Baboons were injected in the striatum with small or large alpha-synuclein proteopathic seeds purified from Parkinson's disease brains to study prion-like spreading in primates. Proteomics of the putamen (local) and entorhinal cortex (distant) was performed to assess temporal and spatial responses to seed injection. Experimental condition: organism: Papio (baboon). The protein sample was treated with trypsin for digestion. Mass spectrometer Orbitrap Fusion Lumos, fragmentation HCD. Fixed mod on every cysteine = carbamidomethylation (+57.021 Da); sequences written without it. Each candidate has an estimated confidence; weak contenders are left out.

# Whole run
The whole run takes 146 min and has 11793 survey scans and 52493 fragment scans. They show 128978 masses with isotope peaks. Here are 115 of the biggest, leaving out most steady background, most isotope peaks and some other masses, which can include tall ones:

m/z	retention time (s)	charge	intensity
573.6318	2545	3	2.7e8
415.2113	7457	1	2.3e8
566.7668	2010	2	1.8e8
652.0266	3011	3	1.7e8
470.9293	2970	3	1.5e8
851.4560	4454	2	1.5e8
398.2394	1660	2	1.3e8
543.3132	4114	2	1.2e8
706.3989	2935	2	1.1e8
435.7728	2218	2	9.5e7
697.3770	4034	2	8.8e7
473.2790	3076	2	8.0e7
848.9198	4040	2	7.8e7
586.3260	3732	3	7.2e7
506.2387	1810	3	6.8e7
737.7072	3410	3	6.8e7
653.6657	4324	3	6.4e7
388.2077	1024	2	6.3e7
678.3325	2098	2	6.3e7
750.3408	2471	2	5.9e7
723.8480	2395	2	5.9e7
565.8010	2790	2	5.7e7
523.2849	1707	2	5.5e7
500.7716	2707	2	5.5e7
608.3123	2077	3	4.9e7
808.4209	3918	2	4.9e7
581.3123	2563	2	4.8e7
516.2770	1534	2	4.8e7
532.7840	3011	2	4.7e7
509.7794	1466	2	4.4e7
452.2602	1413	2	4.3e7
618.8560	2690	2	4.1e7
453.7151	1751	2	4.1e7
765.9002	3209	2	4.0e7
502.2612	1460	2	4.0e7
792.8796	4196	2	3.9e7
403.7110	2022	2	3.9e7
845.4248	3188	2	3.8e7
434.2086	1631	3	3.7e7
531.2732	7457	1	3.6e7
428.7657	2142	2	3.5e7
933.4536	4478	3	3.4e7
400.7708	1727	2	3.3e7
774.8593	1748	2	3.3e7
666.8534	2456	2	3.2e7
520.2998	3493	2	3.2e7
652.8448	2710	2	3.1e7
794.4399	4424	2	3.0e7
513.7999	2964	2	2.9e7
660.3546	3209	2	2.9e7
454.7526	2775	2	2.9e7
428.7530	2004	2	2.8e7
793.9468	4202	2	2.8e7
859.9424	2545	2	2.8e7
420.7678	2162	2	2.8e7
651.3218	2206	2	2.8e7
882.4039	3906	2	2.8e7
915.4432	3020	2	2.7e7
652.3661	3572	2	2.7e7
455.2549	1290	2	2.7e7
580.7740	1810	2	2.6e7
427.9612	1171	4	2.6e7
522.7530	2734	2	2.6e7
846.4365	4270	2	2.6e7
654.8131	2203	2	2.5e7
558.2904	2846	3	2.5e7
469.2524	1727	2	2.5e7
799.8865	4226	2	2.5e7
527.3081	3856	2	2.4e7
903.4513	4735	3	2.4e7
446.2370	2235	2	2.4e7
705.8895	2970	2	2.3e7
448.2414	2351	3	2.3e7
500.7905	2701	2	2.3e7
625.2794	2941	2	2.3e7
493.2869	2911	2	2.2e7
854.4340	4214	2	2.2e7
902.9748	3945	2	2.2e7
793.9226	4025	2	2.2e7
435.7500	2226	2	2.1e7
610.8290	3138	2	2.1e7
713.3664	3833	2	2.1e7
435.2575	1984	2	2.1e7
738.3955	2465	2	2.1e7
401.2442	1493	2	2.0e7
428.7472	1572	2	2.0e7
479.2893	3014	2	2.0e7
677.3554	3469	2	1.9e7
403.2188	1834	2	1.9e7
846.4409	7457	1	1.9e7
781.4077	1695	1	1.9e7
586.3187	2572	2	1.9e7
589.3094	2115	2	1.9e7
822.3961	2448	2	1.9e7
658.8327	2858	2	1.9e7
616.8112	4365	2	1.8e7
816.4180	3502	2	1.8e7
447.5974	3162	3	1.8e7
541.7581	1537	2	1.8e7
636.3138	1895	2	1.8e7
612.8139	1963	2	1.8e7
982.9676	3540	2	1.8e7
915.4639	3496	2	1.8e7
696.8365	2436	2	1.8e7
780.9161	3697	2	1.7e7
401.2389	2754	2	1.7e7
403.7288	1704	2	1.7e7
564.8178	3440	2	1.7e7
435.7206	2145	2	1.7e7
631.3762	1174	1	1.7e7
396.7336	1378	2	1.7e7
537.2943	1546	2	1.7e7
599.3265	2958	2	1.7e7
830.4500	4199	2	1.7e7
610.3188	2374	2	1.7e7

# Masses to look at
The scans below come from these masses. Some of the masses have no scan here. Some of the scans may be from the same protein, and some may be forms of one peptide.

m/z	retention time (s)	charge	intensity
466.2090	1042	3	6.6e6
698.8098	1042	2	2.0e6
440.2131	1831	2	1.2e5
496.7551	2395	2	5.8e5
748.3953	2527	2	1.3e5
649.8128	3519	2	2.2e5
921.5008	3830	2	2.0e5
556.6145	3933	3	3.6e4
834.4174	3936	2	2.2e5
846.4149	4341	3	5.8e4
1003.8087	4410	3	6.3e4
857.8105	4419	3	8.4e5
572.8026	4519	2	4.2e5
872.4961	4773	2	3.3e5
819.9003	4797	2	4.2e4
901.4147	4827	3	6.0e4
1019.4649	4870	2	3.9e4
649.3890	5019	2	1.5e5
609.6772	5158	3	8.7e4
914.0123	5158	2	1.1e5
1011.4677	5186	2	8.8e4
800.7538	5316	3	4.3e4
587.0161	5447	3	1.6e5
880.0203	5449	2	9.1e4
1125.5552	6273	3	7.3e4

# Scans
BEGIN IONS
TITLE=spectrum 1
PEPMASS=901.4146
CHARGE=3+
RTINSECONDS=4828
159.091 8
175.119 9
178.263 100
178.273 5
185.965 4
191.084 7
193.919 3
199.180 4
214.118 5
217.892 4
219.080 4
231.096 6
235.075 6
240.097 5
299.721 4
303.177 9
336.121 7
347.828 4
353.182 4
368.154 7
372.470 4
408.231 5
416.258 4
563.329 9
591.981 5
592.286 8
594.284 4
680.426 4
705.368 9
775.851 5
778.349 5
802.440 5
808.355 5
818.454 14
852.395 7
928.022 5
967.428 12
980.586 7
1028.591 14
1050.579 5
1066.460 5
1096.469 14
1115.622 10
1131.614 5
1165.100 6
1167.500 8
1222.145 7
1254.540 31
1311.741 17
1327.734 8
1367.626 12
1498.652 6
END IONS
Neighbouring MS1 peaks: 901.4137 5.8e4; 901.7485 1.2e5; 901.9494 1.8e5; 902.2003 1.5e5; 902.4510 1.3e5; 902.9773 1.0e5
Ranking:
1. VNWQSYLQGQMISAEDCEFIQR, probability 0.99
Protein: V-type proton ATPase subunit H (ATP6V1H, A0A096NBF5, Papio anubis)
Peak identities: 1254.540 y10, 1096.469 y8, 1367.626 y11, 967.428 y7, 563.329 y4, 303.177 y2, 175.119 y1, 1167.500 y9, 159.091 imm W, 852.395 y6, 1498.652 y12, 214.118 b2, 778.349 b6, 416.258 y3

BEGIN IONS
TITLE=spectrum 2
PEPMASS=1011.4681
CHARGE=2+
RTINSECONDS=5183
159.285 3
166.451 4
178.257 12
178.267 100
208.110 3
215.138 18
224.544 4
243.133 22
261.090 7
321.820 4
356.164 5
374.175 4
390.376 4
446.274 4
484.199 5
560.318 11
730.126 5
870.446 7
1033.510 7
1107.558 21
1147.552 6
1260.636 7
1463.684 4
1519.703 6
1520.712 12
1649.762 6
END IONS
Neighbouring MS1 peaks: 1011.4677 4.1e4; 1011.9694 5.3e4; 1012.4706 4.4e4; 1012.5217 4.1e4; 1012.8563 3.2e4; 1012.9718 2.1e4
Ranking:
1. ELMEGSDLNYYFNWIK, probability 0.99
Protein: V-type proton ATPase subunit H (ATP6V1H, A0A096NBF5, Papio anubis)
Peak identities: 243.133 b2, 215.138 a2, 560.318 y4, 870.446 y6, 1260.636 y9, 1033.510 y7, 1147.552 y8, 1519.703 y12, 356.164 b3-H2O, 374.175 b3, 446.274 y3

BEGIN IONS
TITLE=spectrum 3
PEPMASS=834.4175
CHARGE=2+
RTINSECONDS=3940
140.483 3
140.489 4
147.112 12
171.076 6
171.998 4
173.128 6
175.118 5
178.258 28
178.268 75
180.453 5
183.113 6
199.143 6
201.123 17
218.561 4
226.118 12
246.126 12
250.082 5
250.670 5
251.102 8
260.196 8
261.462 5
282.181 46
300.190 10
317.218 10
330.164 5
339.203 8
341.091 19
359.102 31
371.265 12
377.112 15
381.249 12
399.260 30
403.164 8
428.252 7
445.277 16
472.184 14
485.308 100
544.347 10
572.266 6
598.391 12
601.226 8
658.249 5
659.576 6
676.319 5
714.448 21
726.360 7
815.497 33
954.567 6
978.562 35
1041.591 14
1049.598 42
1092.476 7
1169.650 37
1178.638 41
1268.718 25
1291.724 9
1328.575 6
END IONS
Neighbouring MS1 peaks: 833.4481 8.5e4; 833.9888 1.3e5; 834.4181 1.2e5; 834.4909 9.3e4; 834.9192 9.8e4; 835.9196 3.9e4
Ranking:
1. ESCLEAYTGIVQGLK, probability 0.99
Protein: Importin subunit beta-1 (KPNB1, A0A096P541, Papio anubis)
Peak identities: 1049.598 y10, 1178.638 y11, 978.562 y9, 815.497 y8, 359.102 b3-H2O, 714.448 y7, 445.277 y4, 377.112 b3, 472.184 b4-H2O, 147.112 y1, 544.347 y5, 317.218 y3, 300.190 y3-NH3, 1291.724 y12, 403.164 internal CLE, 260.196 y2, 601.226 b5-H2O, 428.252 y4-NH3
Likely interfering peptide: VTVVVGASQDIIPQLK (2+, m/z 833.99): 201.123 b2, 399.260 b4, 485.308 y4, 598.391 y5, 1041.591 y9, 1169.650 y11, 1268.718 y12

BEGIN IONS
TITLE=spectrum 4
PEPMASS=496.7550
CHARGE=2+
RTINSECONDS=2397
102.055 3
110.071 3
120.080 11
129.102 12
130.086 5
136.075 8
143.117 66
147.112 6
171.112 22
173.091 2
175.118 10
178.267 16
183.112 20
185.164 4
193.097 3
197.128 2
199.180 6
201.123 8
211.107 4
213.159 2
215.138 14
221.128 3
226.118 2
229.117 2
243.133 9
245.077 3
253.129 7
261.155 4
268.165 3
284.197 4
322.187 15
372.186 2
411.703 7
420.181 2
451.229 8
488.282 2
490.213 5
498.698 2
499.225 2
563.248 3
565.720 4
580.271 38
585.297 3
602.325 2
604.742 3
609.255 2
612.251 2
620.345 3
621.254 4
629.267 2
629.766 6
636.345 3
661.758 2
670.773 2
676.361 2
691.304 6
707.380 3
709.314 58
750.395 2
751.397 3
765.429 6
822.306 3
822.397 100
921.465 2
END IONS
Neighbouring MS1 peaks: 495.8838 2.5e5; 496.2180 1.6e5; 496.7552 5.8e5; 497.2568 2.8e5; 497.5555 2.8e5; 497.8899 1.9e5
Ranking:
1. AVLEEEFR, probability 0.98
Protein: Protein rogdi homolog (ROGDI, A0A096NLH2, Papio anubis)
Peak identities: 822.397 y6, 143.117 a2, 709.314 y5, 580.271 y4, 171.112 b2, 322.187 y2, 215.138 internal LE-CO, 120.080 imm F, 175.118 y1, 243.133 internal LE, 451.229 y3, 411.703 y6²⁺, 691.304 y5-H2O, 284.197 b3, 185.164 internal VL-CO, 102.055 imm E, 563.248 y4-NH3, 921.465 y7, 213.159 internal VL

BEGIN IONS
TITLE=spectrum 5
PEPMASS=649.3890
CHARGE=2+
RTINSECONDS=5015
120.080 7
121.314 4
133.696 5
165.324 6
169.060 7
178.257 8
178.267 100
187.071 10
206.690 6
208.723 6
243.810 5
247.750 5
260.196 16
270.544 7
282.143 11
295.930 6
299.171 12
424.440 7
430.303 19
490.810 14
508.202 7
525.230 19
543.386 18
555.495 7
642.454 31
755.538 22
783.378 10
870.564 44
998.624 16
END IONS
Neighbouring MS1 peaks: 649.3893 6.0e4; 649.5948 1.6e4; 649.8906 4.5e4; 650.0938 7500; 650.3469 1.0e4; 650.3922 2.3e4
Ranking:
1. EGLQDIVIGIIK, probability 0.99
Protein: Guanylate cyclase soluble subunit beta-1 (GUCY1B1, A0A2I3N2X6, Papio anubis)
Peak identities: 870.564 y8, 642.454 y6, 755.538 y7, 525.230 b5-H2O, 430.303 y4, 543.386 y5, 998.624 y9, 260.196 y2, 490.810 y9-H2O²⁺, 299.171 internal GLQ, 282.143 b3-H2O, 187.071 b2, 169.060 b2-H2O

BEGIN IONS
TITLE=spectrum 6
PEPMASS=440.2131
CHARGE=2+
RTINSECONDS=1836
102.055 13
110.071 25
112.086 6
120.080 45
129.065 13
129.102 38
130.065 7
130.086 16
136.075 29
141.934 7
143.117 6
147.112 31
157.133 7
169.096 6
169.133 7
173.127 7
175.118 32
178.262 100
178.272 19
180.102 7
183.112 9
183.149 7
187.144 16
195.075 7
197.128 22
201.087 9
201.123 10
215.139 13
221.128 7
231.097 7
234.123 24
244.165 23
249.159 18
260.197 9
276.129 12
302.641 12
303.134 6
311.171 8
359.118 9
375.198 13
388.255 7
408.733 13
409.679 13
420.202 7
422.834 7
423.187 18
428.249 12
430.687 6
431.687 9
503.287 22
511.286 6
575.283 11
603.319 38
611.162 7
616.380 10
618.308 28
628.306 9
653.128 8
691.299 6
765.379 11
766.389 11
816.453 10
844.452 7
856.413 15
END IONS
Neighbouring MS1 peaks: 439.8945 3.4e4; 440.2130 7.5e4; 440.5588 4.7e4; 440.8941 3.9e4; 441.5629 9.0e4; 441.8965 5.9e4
Ranking:
1. NFDDQLK, probability 0.99
Protein: Rho GTPase-activating protein 35 (ARHGAP35, A0A0A0MW14, Papio anubis)
Peak identities: 120.080 imm F, 129.102 y1-H2O, 147.112 y1, 618.308 y5, 234.123 a2, 503.287 y4, 130.086 y1-NH3, 765.379 y6, 260.197 y2, 359.118 internal DDQ, 388.255 y3

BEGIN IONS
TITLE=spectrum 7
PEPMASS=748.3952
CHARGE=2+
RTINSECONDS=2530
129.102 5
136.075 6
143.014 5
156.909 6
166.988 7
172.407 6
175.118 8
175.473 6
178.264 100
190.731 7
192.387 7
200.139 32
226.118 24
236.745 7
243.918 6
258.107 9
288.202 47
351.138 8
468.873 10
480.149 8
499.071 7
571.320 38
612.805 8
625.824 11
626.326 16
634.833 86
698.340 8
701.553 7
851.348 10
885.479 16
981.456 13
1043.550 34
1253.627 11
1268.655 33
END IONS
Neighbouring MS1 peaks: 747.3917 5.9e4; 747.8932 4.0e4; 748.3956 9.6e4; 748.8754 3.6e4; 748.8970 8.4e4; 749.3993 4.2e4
Ranking:
1. NLPQGTSQVPADLR, probability 0.99
Protein: Guanylate cyclase soluble subunit alpha-2 (GUCY1A2, A0A8I5NCL4, Papio anubis)
Peak identities: 634.833 y12²⁺, 288.202 y2, 571.320 y5, 1043.550 y10, 1268.655 y12, 200.139 a2, 226.118 internal PQ, 885.479 y8, 626.326 y12-NH3²⁺, 625.824 y12-H2O²⁺, 175.118 y1, 698.340 b7

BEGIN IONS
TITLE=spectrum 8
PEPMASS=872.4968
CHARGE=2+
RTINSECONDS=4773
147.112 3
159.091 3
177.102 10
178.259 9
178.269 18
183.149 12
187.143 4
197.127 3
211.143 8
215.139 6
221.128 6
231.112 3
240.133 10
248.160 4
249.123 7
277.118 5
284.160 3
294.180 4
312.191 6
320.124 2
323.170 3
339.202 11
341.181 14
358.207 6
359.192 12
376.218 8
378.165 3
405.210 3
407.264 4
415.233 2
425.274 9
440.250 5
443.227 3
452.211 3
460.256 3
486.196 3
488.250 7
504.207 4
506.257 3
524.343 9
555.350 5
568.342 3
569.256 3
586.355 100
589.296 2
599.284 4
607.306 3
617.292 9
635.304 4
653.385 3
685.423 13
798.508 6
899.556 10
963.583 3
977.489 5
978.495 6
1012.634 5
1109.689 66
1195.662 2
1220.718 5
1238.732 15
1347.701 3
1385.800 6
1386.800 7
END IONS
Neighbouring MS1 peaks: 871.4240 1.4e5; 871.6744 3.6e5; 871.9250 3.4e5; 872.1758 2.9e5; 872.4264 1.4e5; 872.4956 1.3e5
Ranking:
1. GSLTFEPLTLVPIQTK, probability 0.99
Protein: X-prolyl aminopeptidase 1 (XPNPEP1, A0A2I3MH71, Papio anubis)
Peak identities: 586.355 y5, 1109.689 y10, 1238.732 y11, 341.181 b4-H2O, 685.423 y6, 183.149 internal PL-CO, 359.192 b4, 339.202 internal PIQ, 899.556 y8, 240.133 b3-H2O, 425.274 internal PLTL, 524.343 internal PLTLV, 617.292 b6-H2O, 376.218 y3, 211.143 internal PL, 1386.800 y12 M+1, 249.123 internal TF, 488.250 b5-H2O, 221.128 internal TF-CO, 1385.800 y12, 215.139 internal LT, 798.508 y7, 312.191 internal PLT, 358.207 y3-H2O, 1012.634 y9, 440.250 internal PIQT, 277.118 internal FE, 555.350 y10²⁺, 1220.718 y11-H2O, 294.180 internal PLT-H2O, 187.143 internal LT-CO, 635.304 b6, 248.160 y2, 378.165 internal TFE, 568.342 y5-H2O, 231.112 internal TF-H2O, 607.306 a6, 147.112 y1, 197.127 internal VP, 506.257 b5

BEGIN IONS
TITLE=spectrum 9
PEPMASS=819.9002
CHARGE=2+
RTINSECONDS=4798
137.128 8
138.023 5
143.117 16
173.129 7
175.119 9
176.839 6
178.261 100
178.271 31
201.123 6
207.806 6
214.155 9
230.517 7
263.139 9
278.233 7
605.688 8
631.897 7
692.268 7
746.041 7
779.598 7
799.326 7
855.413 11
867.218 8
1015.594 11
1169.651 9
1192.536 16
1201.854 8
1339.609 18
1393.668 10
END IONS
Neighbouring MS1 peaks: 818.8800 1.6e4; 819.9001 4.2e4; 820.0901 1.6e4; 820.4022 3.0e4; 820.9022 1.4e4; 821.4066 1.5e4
Ranking:
1. ISVFSSYWSYRPF, probability 0.90
Protein: Protein rogdi homolog (ROGDI, A0A096NLH2, Papio anubis)
Peak identities: 1339.609 y10, 1192.536 y9, 855.413 y6, 263.139 y2, 173.129 a2, 201.123 b2

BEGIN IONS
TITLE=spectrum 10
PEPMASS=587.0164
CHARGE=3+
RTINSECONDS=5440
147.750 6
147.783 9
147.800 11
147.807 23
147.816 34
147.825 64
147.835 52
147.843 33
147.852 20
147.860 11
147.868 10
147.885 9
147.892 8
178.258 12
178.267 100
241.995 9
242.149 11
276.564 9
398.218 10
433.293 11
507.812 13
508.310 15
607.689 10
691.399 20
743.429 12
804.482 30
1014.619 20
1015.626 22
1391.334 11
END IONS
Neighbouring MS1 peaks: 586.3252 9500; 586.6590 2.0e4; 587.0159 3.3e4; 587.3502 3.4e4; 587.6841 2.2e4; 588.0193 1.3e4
Ranking:
1. GALQYLVPILTQTLTK, probability 0.90
Protein: Importin subunit beta-1 (KPNB1, A0A096P541, Papio anubis)
Peak identities: 804.482 y7, 1015.626 y9 M+1, 1014.619 y9, 691.399 y6, 508.310 y9²⁺ M+1, 507.812 y9²⁺, 242.149 b3

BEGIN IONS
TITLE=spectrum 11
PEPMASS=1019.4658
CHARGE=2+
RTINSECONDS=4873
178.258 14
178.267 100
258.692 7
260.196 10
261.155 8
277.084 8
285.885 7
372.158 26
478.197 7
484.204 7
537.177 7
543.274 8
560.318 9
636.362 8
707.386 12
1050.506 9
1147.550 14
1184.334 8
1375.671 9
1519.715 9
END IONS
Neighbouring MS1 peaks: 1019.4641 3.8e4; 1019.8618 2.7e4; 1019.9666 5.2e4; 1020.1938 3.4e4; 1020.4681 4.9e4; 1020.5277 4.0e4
Relative to scan 2, this peptide measures about 16.00 Da heavier. The peaks in common include scan 2's y4, y8 and y12.
Ranking:
1. ELM[Oxidation]EGSDLNYYFNWIK, probability 0.90
Protein: V-type proton ATPase subunit H (ATP6V1H, A0A096NBF5, Papio anubis)
Peak identities: 372.158 b3-H2O, 1147.550 y8, 707.386 y5, 260.196 y2, 560.318 y4, 1375.671 y10, 1519.715 y12

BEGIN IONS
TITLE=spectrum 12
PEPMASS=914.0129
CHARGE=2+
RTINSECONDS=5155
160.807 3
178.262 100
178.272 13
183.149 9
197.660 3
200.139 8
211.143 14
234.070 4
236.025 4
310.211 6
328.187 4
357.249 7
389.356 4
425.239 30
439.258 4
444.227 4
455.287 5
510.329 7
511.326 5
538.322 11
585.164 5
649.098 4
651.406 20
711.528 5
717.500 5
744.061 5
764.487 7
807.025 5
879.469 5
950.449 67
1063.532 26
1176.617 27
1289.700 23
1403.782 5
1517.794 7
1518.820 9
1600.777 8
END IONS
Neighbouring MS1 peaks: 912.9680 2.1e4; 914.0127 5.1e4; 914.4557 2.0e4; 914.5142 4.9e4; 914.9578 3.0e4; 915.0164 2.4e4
Ranking:
1. PLVDILILPGYVQACR, probability 0.90
Peak identities: 950.449 y8, 425.239 b4, 1176.617 y10, 1063.532 y9, 1289.700 y11, 651.406 b6, 211.143 b2, 538.322 b5, 183.149 a2, 764.487 b7, 510.329 a5, 310.211 b3, 455.287 internal DILI, 328.187 internal LVD

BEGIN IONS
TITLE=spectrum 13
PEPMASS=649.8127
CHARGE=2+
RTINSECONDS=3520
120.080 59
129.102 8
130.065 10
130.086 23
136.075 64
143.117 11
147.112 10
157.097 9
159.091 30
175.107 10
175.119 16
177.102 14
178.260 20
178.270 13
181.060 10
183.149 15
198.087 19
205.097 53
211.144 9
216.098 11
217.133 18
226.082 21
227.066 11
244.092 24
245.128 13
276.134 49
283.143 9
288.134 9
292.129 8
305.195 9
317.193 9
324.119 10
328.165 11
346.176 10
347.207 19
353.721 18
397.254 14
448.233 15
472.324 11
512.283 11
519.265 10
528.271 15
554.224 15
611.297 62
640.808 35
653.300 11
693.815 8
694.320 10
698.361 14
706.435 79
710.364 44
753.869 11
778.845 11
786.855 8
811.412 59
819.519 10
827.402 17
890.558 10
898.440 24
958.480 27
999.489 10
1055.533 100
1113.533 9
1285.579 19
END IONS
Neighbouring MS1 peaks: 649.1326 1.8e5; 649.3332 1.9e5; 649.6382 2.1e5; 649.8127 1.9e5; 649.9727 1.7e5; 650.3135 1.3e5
Ranking:
1. QDPFTVYMAAR, probability 0.99
Protein: V-type proton ATPase subunit H (ATP6V1H, A0A096NBF5, Papio anubis)
Peak identities: 1055.533 y9, 136.075 imm Y, 611.297 y5, 120.080 imm F, 811.412 y7, 710.364 y6, 640.808 precursor-H2O²⁺, 958.480 y8, 244.092 b2, 226.082 b2-H2O, 217.133 internal PF-CO, 175.119 y1, 528.271 y9²⁺, 448.233 y4, 245.128 internal PF, 328.165 internal PFT-H2O, 216.098 a2, 227.066 b2-NH3, 519.265 y9-H2O²⁺, 346.176 internal PFT, 324.119 b3-NH3, 317.193 y3
Likely interfering peptide: FGAVWTGDNTAEWDHLK (3+, m/z 649.64): 147.112 y1, 205.097 b2, 276.134 b3, 397.254 y3, 512.283 y4, 698.361 y5, 827.402 y6, 898.440 y7, 999.489 y8, 1113.533 y9, 1285.579 y11

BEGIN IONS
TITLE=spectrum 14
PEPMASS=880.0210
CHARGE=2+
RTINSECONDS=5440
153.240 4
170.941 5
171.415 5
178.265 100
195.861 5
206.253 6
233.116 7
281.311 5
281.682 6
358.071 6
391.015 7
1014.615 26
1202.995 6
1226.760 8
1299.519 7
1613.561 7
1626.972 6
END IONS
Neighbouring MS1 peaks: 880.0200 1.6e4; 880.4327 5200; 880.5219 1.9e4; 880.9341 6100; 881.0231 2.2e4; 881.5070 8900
Ranking:
1. GALQYLVPILTQTLTK, probability 0.60
2. something unlisted, probability 0.40
Protein: Importin subunit beta-1 (KPNB1, A0A096P541, Papio anubis), if the peptide is right
Peak identities: 1014.615 y9, 1226.760 y11

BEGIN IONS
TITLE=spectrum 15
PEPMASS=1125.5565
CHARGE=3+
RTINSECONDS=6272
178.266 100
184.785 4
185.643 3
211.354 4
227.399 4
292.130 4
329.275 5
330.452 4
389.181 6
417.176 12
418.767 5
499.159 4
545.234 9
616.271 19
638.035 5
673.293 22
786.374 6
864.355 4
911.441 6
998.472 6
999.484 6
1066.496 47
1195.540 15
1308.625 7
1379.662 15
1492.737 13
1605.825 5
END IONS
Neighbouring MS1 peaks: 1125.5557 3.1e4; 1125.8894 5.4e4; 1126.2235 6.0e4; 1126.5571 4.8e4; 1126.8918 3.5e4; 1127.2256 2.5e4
Ranking:
1. [Gln->pyro-Glu]-QAAYQAGLVSPENSEQLIIALEPEAASIYCR, probability 0.90
Protein: Heat shock 70 kDa protein 12A (HSPA12A, A0A2I3LY16, Papio anubis)
Peak identities: 1066.496 y9, 673.293 b7, 616.271 b6, 1379.662 y12, 1195.540 y10, 1492.737 y13, 417.176 b4, 545.234 b5, 1308.625 y11, 786.374 b8, 389.181 a4, 1605.825 y14, 292.130 internal YQ

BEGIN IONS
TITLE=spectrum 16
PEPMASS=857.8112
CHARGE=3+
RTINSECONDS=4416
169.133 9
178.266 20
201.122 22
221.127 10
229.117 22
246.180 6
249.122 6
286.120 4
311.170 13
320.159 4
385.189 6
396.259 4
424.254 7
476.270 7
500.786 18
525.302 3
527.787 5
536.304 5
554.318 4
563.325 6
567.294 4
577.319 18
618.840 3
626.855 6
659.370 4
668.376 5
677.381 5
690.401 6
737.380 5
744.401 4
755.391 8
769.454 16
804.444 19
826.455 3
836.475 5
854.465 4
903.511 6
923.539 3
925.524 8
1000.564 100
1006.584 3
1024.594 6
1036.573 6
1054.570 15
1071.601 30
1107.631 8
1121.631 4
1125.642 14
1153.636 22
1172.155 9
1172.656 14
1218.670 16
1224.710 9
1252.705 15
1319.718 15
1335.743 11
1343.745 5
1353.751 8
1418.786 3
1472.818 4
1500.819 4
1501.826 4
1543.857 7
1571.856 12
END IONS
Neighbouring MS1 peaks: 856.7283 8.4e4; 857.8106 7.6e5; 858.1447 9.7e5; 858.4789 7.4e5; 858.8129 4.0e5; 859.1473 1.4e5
Ranking:
1. VETGILRPGMVVTFAPVNITTEVK, probability 0.99
Protein: a variant or close relative of Elongation factor 1-alpha (EEF1A1, A9X189, Papio anubis)
Peak identities: 1000.564 y9, 1071.601 y10, 201.122 a2, 229.117 b2, 1153.636 b11, 804.444 y7, 500.786 y9²⁺, 577.319 y5, 1218.670 y11, 769.454 b7, 1252.705 b12, 1319.718 y12, 1054.570 b10, 1172.656 y22²⁺ M+1, 1125.642 a11, 311.170 internal PVN, 1571.856 b15, 1335.743 b13-H2O, 221.127 internal TF-CO, 1172.155 y22²⁺, 1224.710 a12, 1353.751 b13, 424.254 internal PVNI, 1543.857 a15, 476.270 y4, 385.189 internal PGMV, 1036.573 y19²⁺, 903.511 y8, 690.401 y6, 249.122 internal TF, 626.855 b12²⁺, 246.180 y2, 668.376 b13-H2O²⁺, 527.787 b10²⁺, 677.381 b13²⁺, 536.304 y10²⁺, 1501.826 b14 M+1, 320.159 internal TFA, 286.120 internal PGM, 1121.631 y21²⁺, 1500.819 b14, 1472.818 a14, 525.302 internal PVNIT, 1418.786 y13

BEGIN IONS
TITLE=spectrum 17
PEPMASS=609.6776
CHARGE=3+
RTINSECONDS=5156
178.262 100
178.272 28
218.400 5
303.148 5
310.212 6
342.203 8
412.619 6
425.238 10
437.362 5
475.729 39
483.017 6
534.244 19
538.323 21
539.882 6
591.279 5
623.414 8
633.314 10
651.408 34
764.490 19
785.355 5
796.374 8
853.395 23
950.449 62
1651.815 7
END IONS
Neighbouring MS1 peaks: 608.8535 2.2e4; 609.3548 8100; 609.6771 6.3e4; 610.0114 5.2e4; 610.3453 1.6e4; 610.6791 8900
Same neutral mass as scan 12, at another charge and at about the same time. Recurring here: that scan's b3, b4, b5, b6, b7 and y8.
Ranking:
1. PLVDILILPGYVQACR, probability 0.90
Peak identities: 950.449 y8, 475.729 y8²⁺, 651.408 b6, 853.395 y7, 538.323 b5, 534.244 y4, 764.490 b7, 425.238 b4, 633.314 y5, 342.203 internal DIL, 796.374 y6, 623.414 a6, 310.212 b3

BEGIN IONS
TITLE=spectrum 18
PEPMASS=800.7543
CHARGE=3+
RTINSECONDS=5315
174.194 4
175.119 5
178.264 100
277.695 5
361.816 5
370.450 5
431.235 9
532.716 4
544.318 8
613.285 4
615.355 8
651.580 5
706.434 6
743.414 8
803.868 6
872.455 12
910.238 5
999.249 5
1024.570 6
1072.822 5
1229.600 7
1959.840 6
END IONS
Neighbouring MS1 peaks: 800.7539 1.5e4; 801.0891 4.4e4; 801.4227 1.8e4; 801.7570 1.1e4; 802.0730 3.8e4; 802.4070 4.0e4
Ranking:
1. KAEALAQIGAAFEDLEQALQQR, probability 0.90
Protein: Tripartite motif-containing protein 3 (TRIM3, A0A2I3M2A2, Papio anubis)
Peak identities: 872.455 y7, 431.235 y3, 743.414 y6, 615.355 y5, 544.318 y4, 1229.600 y10, 1024.570 b11, 175.119 y1

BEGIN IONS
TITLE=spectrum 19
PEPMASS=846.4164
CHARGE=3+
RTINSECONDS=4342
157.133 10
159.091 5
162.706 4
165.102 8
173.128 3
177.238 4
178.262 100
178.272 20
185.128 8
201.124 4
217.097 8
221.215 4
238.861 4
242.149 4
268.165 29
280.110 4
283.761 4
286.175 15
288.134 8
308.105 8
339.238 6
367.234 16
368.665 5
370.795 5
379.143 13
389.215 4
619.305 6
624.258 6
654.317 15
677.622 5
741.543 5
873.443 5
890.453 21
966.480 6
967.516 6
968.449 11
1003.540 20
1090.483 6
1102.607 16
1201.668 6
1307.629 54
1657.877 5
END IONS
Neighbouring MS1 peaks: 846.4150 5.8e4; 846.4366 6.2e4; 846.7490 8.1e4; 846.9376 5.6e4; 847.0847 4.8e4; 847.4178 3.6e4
Ranking:
1. FCALNWEEQSAVVLATVDNDKK, probability 0.90
Protein: Regucalcin (RGN, A0A096MLV4, Papio anubis)
Peak identities: 268.165 internal LAT-H2O, 890.453 y8, 1003.540 y9, 1102.607 y10, 286.175 internal LAT, 379.143 b3, 308.105 b2, 966.480 y17²⁺, 619.305 y5, 1201.668 y11, 873.443 y16²⁺, 159.091 imm W, 280.110 a2

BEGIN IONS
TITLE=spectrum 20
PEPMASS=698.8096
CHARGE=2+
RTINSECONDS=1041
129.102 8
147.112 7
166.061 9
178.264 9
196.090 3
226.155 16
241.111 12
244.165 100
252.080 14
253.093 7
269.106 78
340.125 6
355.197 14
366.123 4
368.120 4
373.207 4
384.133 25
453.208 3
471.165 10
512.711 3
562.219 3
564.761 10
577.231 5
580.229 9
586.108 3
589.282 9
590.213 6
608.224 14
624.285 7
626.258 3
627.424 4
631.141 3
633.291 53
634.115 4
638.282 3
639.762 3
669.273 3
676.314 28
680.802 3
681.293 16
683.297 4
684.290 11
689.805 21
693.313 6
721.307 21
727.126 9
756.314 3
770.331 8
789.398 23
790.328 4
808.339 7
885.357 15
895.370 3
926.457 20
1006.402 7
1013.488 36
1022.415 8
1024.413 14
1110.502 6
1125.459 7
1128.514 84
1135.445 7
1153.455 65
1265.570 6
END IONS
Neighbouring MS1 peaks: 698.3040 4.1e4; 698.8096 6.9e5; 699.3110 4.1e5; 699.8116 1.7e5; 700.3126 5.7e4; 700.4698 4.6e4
Ranking:
1. MHDSHLSSEEPK, probability 0.99
Protein: Amino acid transporter (SLC1A2, A0A2I3LZQ5, Papio anubis)
Peak identities: 244.165 y2, 1128.514 y10, 269.106 b2, 1153.455 b10, 633.291 y11²⁺, 1013.488 y9, 676.314 y6, 384.133 b3, 789.398 y7, 689.805 precursor-H2O²⁺, 721.307 b6, 926.457 y8, 226.155 y2-H2O, 1024.413 b9, 608.224 b5, 355.197 y3-H2O, 241.111 a2, 471.165 b4, 564.761 y10²⁺, 589.282 y5, 580.229 a5, 129.102 y1-H2O, 1125.459 a10, 1006.402 b9-H2O, 624.285 y11-H2O²⁺, 1135.445 b10-H2O, 808.339 b7, 253.093 internal HD, 147.112 y1, 693.313 a6, 1110.502 y10-H2O, 340.125 internal HDS, 1265.570 y11, 590.213 b5-H2O, 577.231 b10²⁺, 366.123 b3-H2O, 373.207 y3, 790.328 b7-H2O, 895.370 b8, 512.711 b9²⁺, 453.208 internal DSHL

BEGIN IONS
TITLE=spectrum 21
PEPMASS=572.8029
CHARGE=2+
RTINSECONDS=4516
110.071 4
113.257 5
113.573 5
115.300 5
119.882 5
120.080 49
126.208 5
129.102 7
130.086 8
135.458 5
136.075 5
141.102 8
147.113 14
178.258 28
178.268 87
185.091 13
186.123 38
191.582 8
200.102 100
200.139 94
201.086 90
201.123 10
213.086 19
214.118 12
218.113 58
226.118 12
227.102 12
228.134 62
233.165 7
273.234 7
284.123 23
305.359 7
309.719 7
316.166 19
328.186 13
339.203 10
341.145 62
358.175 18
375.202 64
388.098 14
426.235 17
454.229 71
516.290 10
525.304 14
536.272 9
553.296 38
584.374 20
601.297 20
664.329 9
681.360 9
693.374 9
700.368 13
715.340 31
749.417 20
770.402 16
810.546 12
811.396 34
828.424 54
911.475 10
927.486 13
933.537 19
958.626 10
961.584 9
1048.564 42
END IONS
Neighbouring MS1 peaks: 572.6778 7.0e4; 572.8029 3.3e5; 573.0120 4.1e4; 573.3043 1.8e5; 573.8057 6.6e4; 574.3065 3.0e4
Ranking:
1. NLFPENLVQA, probability 0.99
Protein: Amino acid transporter (SLC1A2, A0A2I3LZQ5, Papio anubis)
Peak identities: 200.102 y2-H2O, 200.139 a2, 201.086 y2-NH3, 454.229 internal PENL, 375.202 b3, 341.145 internal PEN, 228.134 b2, 218.113 y2, 828.424 b7, 120.080 imm F, 553.296 internal PENLV, 811.396 b7-NH3, 715.340 b6, 601.297 b5, 358.175 b3-NH3, 770.402 y7, 927.486 b8, 681.360 internal PENLVQ

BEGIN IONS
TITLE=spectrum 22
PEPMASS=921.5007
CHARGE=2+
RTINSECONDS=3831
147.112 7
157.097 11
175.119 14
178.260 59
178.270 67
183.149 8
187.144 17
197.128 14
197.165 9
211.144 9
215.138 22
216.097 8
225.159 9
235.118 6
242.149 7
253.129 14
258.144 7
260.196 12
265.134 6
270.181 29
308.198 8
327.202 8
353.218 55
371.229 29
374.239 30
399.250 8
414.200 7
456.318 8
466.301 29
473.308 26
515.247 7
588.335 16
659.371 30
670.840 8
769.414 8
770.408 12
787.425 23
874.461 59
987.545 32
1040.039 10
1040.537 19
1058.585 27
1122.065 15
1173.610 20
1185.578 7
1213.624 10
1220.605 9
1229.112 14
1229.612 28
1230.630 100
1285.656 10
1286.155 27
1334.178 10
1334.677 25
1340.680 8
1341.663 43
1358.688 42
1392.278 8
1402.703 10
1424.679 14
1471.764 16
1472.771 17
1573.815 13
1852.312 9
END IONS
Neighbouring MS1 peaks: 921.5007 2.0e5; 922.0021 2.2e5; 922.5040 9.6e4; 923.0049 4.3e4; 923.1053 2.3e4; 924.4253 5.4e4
Ranking:
1. GVLTLQGDALSQADVNLK, probability 0.99
Protein: Protein rogdi homolog (ROGDI, A0A096NLH2, Papio anubis)
Peak identities: 1230.630 y12, 874.461 y8, 353.218 b4-H2O, 1341.663 y13-NH3, 1358.688 y13, 987.545 y9, 374.239 y3, 659.371 y6, 466.301 b5-H2O, 270.181 b3, 371.229 b4, 1058.585 y10, 473.308 y4, 787.425 y7, 215.138 internal LT, 1173.610 y11, 187.144 internal LT-CO, 1472.771 y14 M+1, 588.335 y5, 1471.764 y14, 197.128 internal LT-H2O, 770.408 y7-NH3, 260.196 y2, 157.097 b2, 769.414 y7-H2O, 327.202 internal VNL, 216.097 internal SQ, 1340.680 y13-H2O, 670.840 y13-H2O²⁺, 414.200 internal LQGD, 147.112 y1, 242.149 internal LQ

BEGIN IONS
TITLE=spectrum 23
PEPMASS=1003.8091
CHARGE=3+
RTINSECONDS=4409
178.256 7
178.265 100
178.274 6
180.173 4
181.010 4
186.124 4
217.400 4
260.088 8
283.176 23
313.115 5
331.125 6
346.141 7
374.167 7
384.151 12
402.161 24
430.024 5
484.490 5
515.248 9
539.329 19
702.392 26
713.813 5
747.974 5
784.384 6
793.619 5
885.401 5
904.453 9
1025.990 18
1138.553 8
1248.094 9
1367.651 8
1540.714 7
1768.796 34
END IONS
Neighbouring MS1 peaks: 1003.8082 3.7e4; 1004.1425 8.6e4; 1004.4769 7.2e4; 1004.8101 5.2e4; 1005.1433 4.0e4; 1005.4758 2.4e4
Ranking:
1. SGDAAIVDMVPGKPMCVE[Methyl]SFSDYPPLGR, probability 0.40
2. something unlisted, probability 0.60
Protein: Elongation factor 1-alpha (EEF1A1, A9X189, Papio anubis), if the peptide is right
Peak identities: 1768.796 y15, 702.392 y6, 402.161 b5, 283.176 internal PGK, 539.329 y5, 1025.990 y18²⁺, 384.151 b5-H2O, 515.248 b6, 904.453 y8, 1248.094 y22²⁺, 1138.553 y10, 260.088 b3, 1540.714 y13, 374.167 a5, 346.141 internal VDM, 331.125 b4, 313.115 b4-H2O, 186.124 internal GK

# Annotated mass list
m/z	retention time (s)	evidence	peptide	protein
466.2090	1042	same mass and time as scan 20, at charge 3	MHDSHLSSEEPK	SLC1A2
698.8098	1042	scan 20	MHDSHLSSEEPK	SLC1A2
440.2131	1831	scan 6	NFDDQLK	ARHGAP35
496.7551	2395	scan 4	AVLEEEFR	ROGDI
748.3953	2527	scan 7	NLPQGTSQVPADLR	GUCY1A2
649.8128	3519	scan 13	QDPFTVYMAAR	ATP6V1H
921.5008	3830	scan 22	GVLTLQGDALSQADVNLK	ROGDI
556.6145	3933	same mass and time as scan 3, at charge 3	ESCLEAYTGIVQGLK	KPNB1
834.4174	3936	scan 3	ESCLEAYTGIVQGLK	KPNB1
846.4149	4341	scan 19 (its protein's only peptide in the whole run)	FCALNWEEQSAVVLATVDNDKK	RGN (rests on one peptide)
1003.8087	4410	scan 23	SGDAAIVDMVPGKPMCVE[Methyl]SFSDYPPLGR (only a guess)	EEF1A1, if the peptide is right
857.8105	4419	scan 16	VETGILRPGMVVTFAPVNITTEVK	a variant or close relative of EEF1A1
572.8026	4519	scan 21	NLFPENLVQA	SLC1A2
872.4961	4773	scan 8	GSLTFEPLTLVPIQTK	XPNPEP1
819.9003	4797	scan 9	ISVFSSYWSYRPF	ROGDI
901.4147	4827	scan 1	VNWQSYLQGQMISAEDCEFIQR	ATP6V1H
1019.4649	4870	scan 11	ELM[Oxidation]EGSDLNYYFNWIK	ATP6V1H
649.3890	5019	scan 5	EGLQDIVIGIIK	GUCY1B1
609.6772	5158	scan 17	PLVDILILPGYVQACR	-
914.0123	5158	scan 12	PLVDILILPGYVQACR	-
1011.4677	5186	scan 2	ELMEGSDLNYYFNWIK	ATP6V1H
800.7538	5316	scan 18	KAEALAQIGAAFEDLEQALQQR	TRIM3
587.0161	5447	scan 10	GALQYLVPILTQTLTK	KPNB1
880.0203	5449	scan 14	GALQYLVPILTQTLTK (uncertain)	KPNB1, if the peptide is right
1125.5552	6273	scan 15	[Gln->pyro-Glu]-QAAYQAGLVSPENSEQLIIALEPEAASIYCR	HSPA12A

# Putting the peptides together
- Scans 1, 2, 11 and 13: 3 peptides of V-type proton ATPase subunit H (ATP6V1H, A0A096NBF5, Papio anubis). These scans cover residues 31-52, 133-143 and 154-169 of its 483 residues.
- Scans 3 and 10: 2 peptides of Importin subunit beta-1 (KPNB1, A0A096P541, Papio anubis). These scans cover residues 317-332 and 763-777 of its 876 residues. Scan 14 may belong here too.
- Scans 4, 9 and 22: 3 peptides of Protein rogdi homolog (ROGDI, A0A096NLH2, Papio anubis). These scans cover residues 249-256, 309-326 and 511-523 of its 523 residues.
- Scans 20 and 21: 2 peptides of Amino acid transporter (SLC1A2, A0A2I3LZQ5, Papio anubis). These scans cover residues 18-29 and 174-183 of its 574 residues.